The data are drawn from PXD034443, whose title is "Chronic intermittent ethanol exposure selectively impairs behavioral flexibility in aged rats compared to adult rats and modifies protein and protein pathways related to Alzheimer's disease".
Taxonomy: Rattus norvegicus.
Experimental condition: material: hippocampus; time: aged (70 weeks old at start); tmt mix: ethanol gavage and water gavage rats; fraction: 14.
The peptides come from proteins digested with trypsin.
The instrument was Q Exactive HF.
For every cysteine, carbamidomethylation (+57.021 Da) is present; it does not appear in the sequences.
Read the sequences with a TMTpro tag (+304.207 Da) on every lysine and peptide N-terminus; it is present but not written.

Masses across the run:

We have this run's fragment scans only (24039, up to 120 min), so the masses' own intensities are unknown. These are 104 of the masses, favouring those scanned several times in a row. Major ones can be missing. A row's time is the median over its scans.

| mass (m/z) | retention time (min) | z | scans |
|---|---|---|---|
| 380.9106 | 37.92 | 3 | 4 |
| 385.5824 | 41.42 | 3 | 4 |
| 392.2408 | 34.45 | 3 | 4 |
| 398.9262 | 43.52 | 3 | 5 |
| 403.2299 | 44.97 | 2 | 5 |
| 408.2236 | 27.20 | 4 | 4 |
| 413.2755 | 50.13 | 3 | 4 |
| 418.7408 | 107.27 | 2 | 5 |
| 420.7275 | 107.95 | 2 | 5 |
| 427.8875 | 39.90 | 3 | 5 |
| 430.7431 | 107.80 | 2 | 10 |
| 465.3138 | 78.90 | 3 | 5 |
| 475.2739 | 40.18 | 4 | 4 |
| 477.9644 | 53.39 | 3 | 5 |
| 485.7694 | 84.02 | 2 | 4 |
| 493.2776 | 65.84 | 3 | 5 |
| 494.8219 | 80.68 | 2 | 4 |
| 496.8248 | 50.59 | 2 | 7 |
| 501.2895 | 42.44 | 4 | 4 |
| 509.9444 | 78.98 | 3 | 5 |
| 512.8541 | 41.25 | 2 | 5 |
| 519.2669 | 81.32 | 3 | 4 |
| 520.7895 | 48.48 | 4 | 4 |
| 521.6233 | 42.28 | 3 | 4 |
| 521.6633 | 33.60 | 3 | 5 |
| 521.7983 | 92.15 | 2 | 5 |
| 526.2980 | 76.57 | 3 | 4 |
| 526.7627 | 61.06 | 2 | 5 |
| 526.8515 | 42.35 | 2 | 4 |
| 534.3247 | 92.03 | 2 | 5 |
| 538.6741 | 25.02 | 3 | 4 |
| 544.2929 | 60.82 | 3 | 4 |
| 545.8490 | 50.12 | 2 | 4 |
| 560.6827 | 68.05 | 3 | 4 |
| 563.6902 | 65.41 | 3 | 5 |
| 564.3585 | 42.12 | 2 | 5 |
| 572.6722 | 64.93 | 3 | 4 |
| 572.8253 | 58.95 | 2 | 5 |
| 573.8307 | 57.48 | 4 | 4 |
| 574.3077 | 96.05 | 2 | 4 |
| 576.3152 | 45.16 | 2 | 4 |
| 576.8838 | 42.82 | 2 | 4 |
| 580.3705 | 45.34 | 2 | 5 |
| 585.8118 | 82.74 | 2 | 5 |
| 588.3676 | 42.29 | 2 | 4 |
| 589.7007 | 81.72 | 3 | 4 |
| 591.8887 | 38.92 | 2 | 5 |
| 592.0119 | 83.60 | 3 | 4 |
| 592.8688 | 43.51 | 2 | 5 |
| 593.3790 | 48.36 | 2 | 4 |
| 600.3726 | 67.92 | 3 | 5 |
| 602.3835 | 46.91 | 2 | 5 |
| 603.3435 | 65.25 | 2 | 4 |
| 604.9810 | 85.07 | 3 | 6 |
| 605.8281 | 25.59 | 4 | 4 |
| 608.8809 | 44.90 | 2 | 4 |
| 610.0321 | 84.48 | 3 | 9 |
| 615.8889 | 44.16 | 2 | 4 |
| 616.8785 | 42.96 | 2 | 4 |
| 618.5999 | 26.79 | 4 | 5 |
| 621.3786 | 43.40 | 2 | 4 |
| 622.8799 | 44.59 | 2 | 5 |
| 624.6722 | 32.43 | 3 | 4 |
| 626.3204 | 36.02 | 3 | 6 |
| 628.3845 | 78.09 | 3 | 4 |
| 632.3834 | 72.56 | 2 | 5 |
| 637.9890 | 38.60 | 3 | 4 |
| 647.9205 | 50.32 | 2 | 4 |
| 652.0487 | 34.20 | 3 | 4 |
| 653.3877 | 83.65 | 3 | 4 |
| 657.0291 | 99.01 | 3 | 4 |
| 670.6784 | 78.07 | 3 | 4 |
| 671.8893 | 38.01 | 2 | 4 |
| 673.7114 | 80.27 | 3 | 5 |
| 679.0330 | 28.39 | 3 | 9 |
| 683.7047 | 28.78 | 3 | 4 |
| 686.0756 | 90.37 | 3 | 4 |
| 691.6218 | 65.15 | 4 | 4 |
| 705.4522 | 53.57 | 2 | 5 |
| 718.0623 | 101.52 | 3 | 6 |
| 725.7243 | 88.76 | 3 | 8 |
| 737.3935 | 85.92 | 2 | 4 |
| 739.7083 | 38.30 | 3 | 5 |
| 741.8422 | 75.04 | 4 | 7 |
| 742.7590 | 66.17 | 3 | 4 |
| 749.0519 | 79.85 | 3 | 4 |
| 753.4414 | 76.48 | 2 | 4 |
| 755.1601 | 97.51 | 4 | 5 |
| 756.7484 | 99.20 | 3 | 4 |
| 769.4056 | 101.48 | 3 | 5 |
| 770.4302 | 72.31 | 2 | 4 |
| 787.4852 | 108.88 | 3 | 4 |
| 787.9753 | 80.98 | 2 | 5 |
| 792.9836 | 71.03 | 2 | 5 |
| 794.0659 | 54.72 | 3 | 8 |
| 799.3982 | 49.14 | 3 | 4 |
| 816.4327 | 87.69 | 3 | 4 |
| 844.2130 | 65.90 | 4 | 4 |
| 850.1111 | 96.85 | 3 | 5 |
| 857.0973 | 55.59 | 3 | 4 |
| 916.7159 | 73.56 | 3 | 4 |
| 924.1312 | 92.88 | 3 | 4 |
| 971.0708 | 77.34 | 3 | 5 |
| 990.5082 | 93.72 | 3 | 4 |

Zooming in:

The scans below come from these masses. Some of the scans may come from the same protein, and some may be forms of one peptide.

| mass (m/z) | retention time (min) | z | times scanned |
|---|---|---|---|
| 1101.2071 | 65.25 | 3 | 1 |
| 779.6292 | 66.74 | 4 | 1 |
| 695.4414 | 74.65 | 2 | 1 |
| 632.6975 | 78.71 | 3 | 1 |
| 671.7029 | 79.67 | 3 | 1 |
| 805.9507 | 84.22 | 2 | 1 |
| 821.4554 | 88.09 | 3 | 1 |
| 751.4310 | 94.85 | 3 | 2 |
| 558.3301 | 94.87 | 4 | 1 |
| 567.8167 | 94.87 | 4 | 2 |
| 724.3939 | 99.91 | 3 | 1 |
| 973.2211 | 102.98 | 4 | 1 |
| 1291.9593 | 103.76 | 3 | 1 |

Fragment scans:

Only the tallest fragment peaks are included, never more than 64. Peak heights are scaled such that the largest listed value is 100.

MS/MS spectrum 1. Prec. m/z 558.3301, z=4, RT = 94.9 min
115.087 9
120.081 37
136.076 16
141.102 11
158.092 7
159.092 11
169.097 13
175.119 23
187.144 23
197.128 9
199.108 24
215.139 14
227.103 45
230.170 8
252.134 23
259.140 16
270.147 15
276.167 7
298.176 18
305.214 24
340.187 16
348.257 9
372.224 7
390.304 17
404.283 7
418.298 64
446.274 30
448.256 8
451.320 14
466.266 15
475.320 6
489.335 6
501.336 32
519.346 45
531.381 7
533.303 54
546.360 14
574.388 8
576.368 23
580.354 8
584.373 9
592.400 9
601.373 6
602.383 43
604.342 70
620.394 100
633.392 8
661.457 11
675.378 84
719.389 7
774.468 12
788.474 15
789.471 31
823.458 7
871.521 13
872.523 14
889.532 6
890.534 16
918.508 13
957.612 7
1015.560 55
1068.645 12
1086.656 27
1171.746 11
Fragment ions:
175.12	y1 +R
276.17	y2 +T
446.27	y4 +GL
533.30	y5 +S
604.34	y6 +A
675.38	y7 +A
418.30	b1 +L
519.35	b2 +T
620.39	b3 +T
889.53	b6 +PAT
158.09	y1-NH3
259.14	y2-NH3
372.22	y3-NH3
501.34	b2-H2O
602.38	b3-H2O
871.52	b6-H2O
390.30	a1
592.40	a3
141.10	internal PA-CO
169.10	internal PA
187.14	internal TL-CO
197.13	internal TL-H2O
199.11	internal TP
215.14	internal TL
227.10	internal PE
252.13	internal TPA-H2O
270.15	internal TPA
340.19	internal LPE
305.21	intact tag
872.52	b6-H2O M+1
Match: LTTPATLTLPEIAASGLTR
How sure: high

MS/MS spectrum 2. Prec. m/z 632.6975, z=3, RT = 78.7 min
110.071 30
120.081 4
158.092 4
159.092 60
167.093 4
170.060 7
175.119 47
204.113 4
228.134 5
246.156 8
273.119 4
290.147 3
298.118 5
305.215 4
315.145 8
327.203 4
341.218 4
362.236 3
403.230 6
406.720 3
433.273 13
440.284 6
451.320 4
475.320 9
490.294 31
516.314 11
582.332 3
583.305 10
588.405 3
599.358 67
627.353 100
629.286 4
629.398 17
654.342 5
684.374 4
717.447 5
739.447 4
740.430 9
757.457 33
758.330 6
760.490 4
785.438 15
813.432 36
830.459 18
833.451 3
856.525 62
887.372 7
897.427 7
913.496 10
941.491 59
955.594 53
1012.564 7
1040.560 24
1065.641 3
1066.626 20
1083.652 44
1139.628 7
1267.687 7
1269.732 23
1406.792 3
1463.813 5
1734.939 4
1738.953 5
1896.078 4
Fragment ions:
175.12	y1 +R
290.15	y2 +D
403.23	y3 +L
516.31	y4 +L
629.40	y5 +L
757.46	y6 +Q
856.53	y7 +V
955.59	y8 +V
1083.65	y9 +Q
1269.73	y10 +W
1406.79	y11 +H
1463.81	y12 +G
433.27	b1 +Q
490.29	b2 +G
627.35	b3 +H
813.43	b4 +W
941.49	b5 +Q
1040.56	b6 +V
1139.63	b7 +V
1267.69	b8 +Q
158.09	y1-NH3
273.12	y2-NH3
739.45	y6-H2O
740.43	y6-NH3
1065.64	y9-H2O
1066.63	y9-NH3
599.36	a3
785.44	a4
913.50	a5
1012.56	a6
1896.08	prec
228.13	internal QV
315.15	internal WQ
327.20	internal QVV
341.22	internal VQL
440.28	internal VVQL
110.07	H immonium
159.09	W immonium
305.22	intact tag
Match: QGHWQVVQLLLDR
How sure: high

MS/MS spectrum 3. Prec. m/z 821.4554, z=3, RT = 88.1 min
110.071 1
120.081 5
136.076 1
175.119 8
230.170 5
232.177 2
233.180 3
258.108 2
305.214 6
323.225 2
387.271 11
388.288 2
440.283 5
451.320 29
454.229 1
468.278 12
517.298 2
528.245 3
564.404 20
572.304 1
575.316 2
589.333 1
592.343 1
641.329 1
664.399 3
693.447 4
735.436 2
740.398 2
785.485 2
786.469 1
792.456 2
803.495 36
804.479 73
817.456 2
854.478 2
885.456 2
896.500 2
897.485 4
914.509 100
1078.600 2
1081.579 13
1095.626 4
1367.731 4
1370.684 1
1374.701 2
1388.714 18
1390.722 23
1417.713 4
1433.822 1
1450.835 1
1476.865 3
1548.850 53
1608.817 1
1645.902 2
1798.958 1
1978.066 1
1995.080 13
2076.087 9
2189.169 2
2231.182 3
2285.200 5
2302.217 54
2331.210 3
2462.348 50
Fragment ions:
175.12	y1 +R
387.27	y3 +LV
817.46	y7
914.51	y8 +P
1367.73	y12
1798.96	y16
1995.08	y18 +PV
468.28	b1 +Y
664.40	b3 +PV
735.44	b4 +A
792.46	b5 +G
1095.63	b7 +FR
1433.82	b10 +PLQ
1548.85	b11 +D
1645.90	b12 +P
2076.09	b16
2189.17	b17 +L
896.50	y8-H2O
897.49	y8-NH3
1978.07	y18-NH3
1078.60	b7-NH3
440.28	a1
2462.35	prec
454.23	internal PLQD
528.25	internal PPFAD
641.33	internal PPFADL
120.08	F immonium
136.08	Y immonium
305.21	intact tag
Match: YPVAGFRPLQDPPFADLVR
How sure: high

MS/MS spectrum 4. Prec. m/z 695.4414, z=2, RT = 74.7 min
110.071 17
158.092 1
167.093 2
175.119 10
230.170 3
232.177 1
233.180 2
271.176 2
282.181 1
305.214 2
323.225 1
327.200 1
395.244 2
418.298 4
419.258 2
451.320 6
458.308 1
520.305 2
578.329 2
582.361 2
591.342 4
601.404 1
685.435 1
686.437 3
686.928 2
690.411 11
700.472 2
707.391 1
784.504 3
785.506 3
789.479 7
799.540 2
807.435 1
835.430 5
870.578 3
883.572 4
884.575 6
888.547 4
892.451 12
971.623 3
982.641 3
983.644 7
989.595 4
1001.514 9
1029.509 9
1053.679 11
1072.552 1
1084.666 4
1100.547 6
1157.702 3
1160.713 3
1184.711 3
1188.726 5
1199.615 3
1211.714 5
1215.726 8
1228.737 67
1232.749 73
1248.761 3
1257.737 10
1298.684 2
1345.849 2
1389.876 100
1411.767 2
Fragment ions:
175.12	y1 +R
601.40	y5
700.47	y6 +V
799.54	y7 +V
870.58	y8 +A
971.62	y9 +T
419.26	b1 +N
520.31	b2 +T
591.34	b3 +A
690.41	b4 +V
789.48	b5 +V
888.55	b6 +V
989.60	b7 +T
158.09	y1-NH3
271.18	y2-NH3
1084.67	b8-H2O
686.44	prec-H2O^2
686.93	prec-NH3^2
1389.88	prec
305.21	intact tag
Match: NTAVVVTLLR
How sure: fairly high

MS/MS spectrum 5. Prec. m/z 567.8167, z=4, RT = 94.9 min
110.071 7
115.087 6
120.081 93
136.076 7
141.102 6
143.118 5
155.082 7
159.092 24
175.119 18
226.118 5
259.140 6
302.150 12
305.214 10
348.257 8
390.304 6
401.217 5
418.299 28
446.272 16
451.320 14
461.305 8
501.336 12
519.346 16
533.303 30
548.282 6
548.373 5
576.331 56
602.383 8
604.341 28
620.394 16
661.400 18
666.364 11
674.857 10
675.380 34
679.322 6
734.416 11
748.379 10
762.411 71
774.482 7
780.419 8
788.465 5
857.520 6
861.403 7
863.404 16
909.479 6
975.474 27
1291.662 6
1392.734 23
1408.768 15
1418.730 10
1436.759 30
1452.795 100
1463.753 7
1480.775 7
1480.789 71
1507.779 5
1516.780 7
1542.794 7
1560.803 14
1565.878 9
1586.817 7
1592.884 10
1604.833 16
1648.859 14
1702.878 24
Compared with scan 1, the neutral mass is about 37.95 Da heavier. Shared peaks include scan 1's b1, b2, b3, y1, y4, y5, y6 and y7.
Fragment ions:
175.12	y1 +R
446.27	y4 +GLT
533.30	y5 +S
604.34	y6 +A
675.38	y7 +A
788.47	y8 +I
1480.78	y14
1648.86	y16 +PA
418.30	b1 +L
519.35	b2 +T
620.39	b3 +T
1480.79	b11
259.14	y2-NH3
1463.75	y14-NH3
501.34	b2-H2O
602.38	b3-H2O
390.30	a1
1452.80	a11
305.21	intact tag
Match: LTTPATLTLPEIAASGLTR with a calcium ion in place of two protons (+37.947 Da) (unlocalised)
How sure: fairly high

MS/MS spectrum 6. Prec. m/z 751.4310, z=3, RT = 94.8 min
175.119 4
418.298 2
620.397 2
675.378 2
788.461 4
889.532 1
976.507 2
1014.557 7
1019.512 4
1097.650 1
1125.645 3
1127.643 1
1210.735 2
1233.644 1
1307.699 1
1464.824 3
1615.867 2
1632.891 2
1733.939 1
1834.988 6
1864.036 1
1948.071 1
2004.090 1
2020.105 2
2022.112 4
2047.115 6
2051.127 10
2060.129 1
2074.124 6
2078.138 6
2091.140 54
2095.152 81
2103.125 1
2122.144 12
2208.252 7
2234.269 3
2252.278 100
Fragment ions: no ion series assigned
Match: unassigned

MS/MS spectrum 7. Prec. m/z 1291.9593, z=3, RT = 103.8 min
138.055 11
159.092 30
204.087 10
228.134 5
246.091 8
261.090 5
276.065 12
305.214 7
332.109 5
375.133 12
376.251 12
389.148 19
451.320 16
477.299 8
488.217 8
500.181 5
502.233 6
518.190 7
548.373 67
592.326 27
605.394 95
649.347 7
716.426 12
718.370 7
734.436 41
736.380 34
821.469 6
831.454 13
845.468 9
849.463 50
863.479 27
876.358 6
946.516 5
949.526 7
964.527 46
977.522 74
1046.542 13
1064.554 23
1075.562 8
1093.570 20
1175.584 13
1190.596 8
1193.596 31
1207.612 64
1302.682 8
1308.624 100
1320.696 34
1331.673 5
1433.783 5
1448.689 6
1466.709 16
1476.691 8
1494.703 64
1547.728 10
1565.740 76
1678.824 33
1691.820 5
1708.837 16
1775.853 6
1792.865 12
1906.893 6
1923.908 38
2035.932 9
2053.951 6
Fragment ions:
451.32	y1 +K
548.37	y2 +P
605.39	y3 +G
734.44	y4 +E
863.48	y5 +E
964.53	y6 +T
1093.57	y7 +E
1207.61	y8 +N
1320.70	y9 +I
1433.78	y10 +I
1708.84	y12 +CD
1190.60	y18^2
376.25	b1 +A
477.30	b2 +T
592.33	b3 +D
649.35	b4 +G
736.38	b5 +S
849.46	b6 +L
977.52	b7 +Q
1064.55	b8 +S
1193.60	b9 +E
1308.62	b10 +D
1494.70	b11 +W
1565.74	b12 +A
1678.82	b13 +L
1792.87	b14 +N
1923.91	b15 +M
716.43	y4-H2O
845.47	y5-H2O
946.52	y6-H2O
1075.56	y7-H2O
1302.68	y9-H2O
1691.82	y12-NH3
718.37	b5-H2O
831.45	b6-H2O
1046.54	b8-H2O
1175.58	b9-H2O
1476.69	b11-H2O
1547.73	b12-H2O
1775.85	b14-NH3
1906.89	b15-NH3
2035.93	b16-NH3
821.47	a6
949.53	a7
1466.71	a11
228.13	internal LN
246.09	internal NM
261.09	internal ME
276.07	internal CD
332.11	internal SED
375.13	internal NME
389.15	internal ICD
488.22	internal LNME
502.23	internal ICDI
518.19	internal SEDW
159.09	W immonium
305.21	intact tag
Match: ATDGSLQSEDWALNMEICDIINETEEGPK
How sure: high

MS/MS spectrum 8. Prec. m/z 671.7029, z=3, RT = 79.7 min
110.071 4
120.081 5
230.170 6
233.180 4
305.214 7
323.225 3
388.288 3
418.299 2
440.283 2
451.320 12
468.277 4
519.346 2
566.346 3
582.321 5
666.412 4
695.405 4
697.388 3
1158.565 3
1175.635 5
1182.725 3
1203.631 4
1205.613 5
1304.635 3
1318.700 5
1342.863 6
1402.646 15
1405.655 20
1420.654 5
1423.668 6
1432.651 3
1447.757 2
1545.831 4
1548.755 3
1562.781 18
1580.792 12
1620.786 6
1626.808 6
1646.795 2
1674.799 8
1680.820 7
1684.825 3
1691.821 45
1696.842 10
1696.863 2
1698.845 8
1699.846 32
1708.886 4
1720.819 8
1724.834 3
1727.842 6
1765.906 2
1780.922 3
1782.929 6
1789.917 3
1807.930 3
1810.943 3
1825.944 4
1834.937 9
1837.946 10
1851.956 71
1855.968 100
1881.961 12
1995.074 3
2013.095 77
Fragment ions: no ion series assigned
Match: no confident match

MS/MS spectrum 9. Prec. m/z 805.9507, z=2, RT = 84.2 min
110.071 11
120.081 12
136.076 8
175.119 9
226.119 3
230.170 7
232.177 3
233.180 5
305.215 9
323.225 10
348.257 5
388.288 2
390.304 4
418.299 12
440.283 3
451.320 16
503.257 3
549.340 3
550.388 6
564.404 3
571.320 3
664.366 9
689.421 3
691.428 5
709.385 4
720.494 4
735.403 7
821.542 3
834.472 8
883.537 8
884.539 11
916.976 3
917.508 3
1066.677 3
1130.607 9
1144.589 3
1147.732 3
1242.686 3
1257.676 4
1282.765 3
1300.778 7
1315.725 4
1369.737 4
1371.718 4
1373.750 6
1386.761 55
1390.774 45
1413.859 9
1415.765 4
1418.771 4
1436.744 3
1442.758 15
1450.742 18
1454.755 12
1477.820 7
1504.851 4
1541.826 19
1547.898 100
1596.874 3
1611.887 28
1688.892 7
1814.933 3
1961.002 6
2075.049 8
Fragment ions:
175.12	y1 +R
418.30	b1 +L
549.34	b2 +M
664.37	b3 +D
735.40	b4 +A
834.47	b5 +V
883.54	y8-CH4SO
917.51	b6-CH4SO
1418.77	b10-H2O
390.30	a1
305.22	intact tag
Match: LMDAVM[+15.9949]LQLTR
How sure: fairly high

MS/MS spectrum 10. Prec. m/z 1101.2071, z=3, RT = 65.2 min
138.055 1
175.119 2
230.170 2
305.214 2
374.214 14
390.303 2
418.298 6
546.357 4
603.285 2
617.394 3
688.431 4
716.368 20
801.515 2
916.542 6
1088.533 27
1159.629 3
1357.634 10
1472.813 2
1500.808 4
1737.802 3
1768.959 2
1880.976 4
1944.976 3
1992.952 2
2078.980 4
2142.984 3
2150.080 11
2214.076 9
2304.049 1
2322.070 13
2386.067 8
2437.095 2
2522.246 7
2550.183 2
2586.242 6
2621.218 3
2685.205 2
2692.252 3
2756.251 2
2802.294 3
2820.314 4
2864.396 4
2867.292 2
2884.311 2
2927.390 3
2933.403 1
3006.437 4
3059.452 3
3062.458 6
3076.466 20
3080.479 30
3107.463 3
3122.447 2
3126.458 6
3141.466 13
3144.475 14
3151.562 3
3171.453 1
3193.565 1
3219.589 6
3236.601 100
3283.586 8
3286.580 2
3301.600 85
Fragment ions:
175.12	y1 +R
374.21	y4 +AAG
603.29	y7 +GGD
716.37	y8 +L
1088.53	y12
1357.63	y15 +PGN[+0.9840]
2142.98	y23
2386.07	y25 +NE
2685.21	y28 +ALD
2756.25	y29 +A
2884.31	y30 +Q
418.30	b1 +L
546.36	b2 +Q
617.39	b3 +A
688.43	b4 +A
801.52	b5 +L
916.54	b6 +D
1159.63	b8 +NE
1500.81	b12
1944.98	b16
2214.08	b19 +PGN[+0.9840]
2586.24	b23
1737.80	y19-CH4SO
2078.98	y23-CH4SO
2322.07	y25-CH4SO
2437.10	y26-CH4SO
2550.18	y27-CH4SO
2621.22	y28-CH4SO
2692.25	y29-CH4SO
2820.31	y30-CH4SO
2867.29	y30-NH3
1880.98	b16-CH4SO
2150.08	b19-CH4SO
2522.25	b23-CH4SO
2864.40	b27-CH4SO
390.30	a1
1472.81	a12
3301.60	prec
305.21	intact tag
Match: LQAALDNEAGGRPAM[+15.9949]EPGN[+0.9840]GSLDLGGDAAGR
How sure: medium
Other contenders: LQAALDNEAGGRP[+15.9949]AMEPGN[+0.9840]GSLDLGGDAAGR - very low

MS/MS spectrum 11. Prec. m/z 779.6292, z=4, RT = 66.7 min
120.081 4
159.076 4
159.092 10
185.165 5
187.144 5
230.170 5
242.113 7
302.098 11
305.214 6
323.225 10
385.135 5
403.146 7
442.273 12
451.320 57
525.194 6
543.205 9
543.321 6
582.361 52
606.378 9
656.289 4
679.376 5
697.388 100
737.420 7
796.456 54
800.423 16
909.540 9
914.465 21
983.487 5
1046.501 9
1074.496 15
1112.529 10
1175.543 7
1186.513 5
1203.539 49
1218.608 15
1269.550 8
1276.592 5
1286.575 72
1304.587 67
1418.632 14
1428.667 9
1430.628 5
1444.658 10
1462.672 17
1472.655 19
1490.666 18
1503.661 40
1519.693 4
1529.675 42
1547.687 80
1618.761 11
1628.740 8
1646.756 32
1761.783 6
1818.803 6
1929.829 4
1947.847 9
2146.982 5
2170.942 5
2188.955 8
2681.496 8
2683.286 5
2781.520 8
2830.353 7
Fragment ions:
451.32	y1 +K
582.36	y2 +M
697.39	y3 +D
796.46	y4 +V
909.54	y5 +L
442.27	b1 +H
543.32	b2 +T
800.42	b4 +QE
914.47	b5 +N
1074.50	b6 +C
1203.54	b7 +E
1304.59	b8 +T
1490.67	b9 +W
1547.69	b10 +G
1646.76	b11 +V
1761.78	b12 +N[+0.9840]
1818.80	b13 +G
1947.85	b14 +E
679.38	y3-H2O
1186.51	b7-NH3
1286.58	b8-H2O
1472.66	b9-H2O
1529.68	b10-H2O
1628.74	b11-H2O
1929.83	b14-H2O
2188.96	b17-H2O
1046.50	a6
1175.54	a7
1276.59	a8
1462.67	a9
1519.69	a10
1618.76	a11
159.08	internal TG
302.10	internal N[+0.9840]GE
403.15	internal N[+0.9840]GET
159.09	W immonium
305.21	intact tag
Match: HTQENCETWGVN[+0.9840]GETGTLVDMK
How sure: fairly high

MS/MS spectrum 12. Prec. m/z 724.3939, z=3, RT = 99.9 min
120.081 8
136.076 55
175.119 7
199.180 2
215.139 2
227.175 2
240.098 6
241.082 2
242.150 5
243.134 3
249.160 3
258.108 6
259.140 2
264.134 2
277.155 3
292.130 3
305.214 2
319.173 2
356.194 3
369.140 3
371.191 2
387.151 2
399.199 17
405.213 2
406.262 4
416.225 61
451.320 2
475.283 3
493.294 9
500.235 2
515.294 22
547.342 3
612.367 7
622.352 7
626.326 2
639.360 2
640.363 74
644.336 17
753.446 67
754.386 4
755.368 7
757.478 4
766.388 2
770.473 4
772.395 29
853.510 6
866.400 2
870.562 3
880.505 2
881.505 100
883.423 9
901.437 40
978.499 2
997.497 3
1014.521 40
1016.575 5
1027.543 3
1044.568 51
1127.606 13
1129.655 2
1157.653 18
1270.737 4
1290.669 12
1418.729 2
Fragment ions:
175.12	y1 +R
319.17	y3 +GS
416.23	y4 +P
515.29	y5 +V
644.34	y6 +E
772.40	y7 +Q
901.44	y8 +E
1014.52	y9 +L
1127.61	y10 +L
1290.67	y11 +Y
1418.73	y12 +Q
406.26	b1 +T
493.29	b2 +S
640.36	b3 +F
753.45	b4 +I
881.51	b5 +Q
1044.57	b6 +Y
1157.65	b7 +L
1270.74	b8 +L
399.20	y4-NH3
626.33	y6-H2O
754.39	y7-H2O
755.37	y7-NH3
883.42	y8-H2O
997.50	y9-NH3
475.28	b2-H2O
622.35	b3-H2O
1027.54	b6-NH3
612.37	a3
853.51	a5
1016.58	a6
1129.66	a7
199.18	internal LL-CO
215.14	internal LE-CO
227.18	internal LL
240.10	internal EQ-H2O
242.15	internal IQ
243.13	internal LE
249.16	internal YL-CO
258.11	internal EQ
264.13	internal QY-CO
277.16	internal YL
292.13	internal QY
369.14	internal EQE-H2O
371.19	internal LEQ
387.15	internal EQE
405.21	internal IQY
500.24	internal LEQE
120.08	F immonium
136.08	Y immonium
305.21	intact tag
Match: TSFIQYLLEQEVPGSR
How sure: high

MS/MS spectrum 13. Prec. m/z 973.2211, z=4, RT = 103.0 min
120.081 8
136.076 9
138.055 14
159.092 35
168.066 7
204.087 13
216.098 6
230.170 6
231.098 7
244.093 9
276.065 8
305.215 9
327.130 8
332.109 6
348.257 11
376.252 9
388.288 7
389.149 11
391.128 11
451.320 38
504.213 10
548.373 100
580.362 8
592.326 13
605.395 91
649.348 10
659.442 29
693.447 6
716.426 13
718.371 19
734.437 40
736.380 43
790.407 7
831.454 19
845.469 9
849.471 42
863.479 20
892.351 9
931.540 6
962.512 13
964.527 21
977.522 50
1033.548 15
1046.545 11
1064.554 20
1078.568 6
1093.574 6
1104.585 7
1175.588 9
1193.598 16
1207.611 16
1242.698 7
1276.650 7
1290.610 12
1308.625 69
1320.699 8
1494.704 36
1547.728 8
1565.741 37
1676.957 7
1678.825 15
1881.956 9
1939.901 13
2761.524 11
Compared with scan 7, the neutral mass is about 16.00 Da heavier. Recurring here: that scan's y2, y3, y4, y5, y6, y7, y8 and y9. Moved by the same mass: scan 7's b15 to 1939.90.
Fragment ions:
451.32	y1 +K
548.37	y2 +P
605.40	y3 +G
734.44	y4 +E
863.48	y5 +E
964.53	y6 +T
1093.57	y7 +E
1207.61	y8 +N
1320.70	y9 +I
376.25	b1 +A
592.33	b3 +TD
649.35	b4 +G
736.38	b5 +S
849.47	b6 +L
977.52	b7 +Q
1064.55	b8 +S
1193.60	b9 +E
1308.63	b10 +D
1494.70	b11 +W
1565.74	b12 +A
1678.83	b13 +L
1939.90	b15 +NM[+15.9949]
716.43	y4-H2O
845.47	y5-H2O
718.37	b5-H2O
831.45	b6-H2O
1046.55	b8-H2O
1175.59	b9-H2O
1290.61	b10-H2O
1547.73	b12-H2O
348.26	a1
216.10	internal QS
231.10	internal ET
244.09	internal NE
276.07	internal CD
332.11	internal SED
389.15	internal ICD
391.13	internal NM[+15.9949]E
504.21	internal LNM[+15.9949]E
159.09	W immonium
305.22	intact tag
Match: ATDGSLQSEDWALNM[+15.9949]EICDIINETEEGPK
How sure: high

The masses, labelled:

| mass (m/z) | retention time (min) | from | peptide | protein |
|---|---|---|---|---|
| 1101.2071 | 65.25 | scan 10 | LQAALDNEAGGRPAM[+15.9949]EPGN[+0.9840]GSLDLGGDAAGR (site uncertain) | Hnrnpu |
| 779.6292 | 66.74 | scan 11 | HTQENCETWGVN[+0.9840]GETGTLVDMK | Cct3 |
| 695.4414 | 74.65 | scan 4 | NTAVVVTLLR | Tanc1 |
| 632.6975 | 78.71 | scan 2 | QGHWQVVQLLLDR | Tanc1 |
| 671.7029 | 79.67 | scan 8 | no label | - |
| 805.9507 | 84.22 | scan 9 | LMDAVM[+15.9949]LQLTR | Rogdi |
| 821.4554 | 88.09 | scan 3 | YPVAGFRPLQDPPFADLVR | Rnf123 |
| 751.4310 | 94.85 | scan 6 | no label | - |
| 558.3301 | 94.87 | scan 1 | LTTPATLTLPEIAASGLTR | Rogdi |
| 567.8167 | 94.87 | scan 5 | LTTPATLTLPEIAASGLTR plus a calcium ion in place of two protons (+37.947 Da), site not determined | Rogdi |
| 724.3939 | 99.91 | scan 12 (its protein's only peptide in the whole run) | TSFIQYLLEQEVPGSR | Ehd2 (rests on one peptide) |
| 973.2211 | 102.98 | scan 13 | ATDGSLQSEDWALNM[+15.9949]EICDIINETEEGPK | Tom1 |
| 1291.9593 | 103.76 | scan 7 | ATDGSLQSEDWALNMEICDIINETEEGPK | Tom1 |

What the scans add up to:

- Scans 1, 5 and 9: 2 peptides of Protein rogdi homolog (Rogdi, Q4V7D2). These scans cover residues 145-155 and 160-178 of its 287 residues.
- Scans 2 and 4: 2 peptides of Protein TANC1 (Tanc1, Q6F6B3). These scans cover residues 1112-1124 and 1246-1255 of its 1849 residues.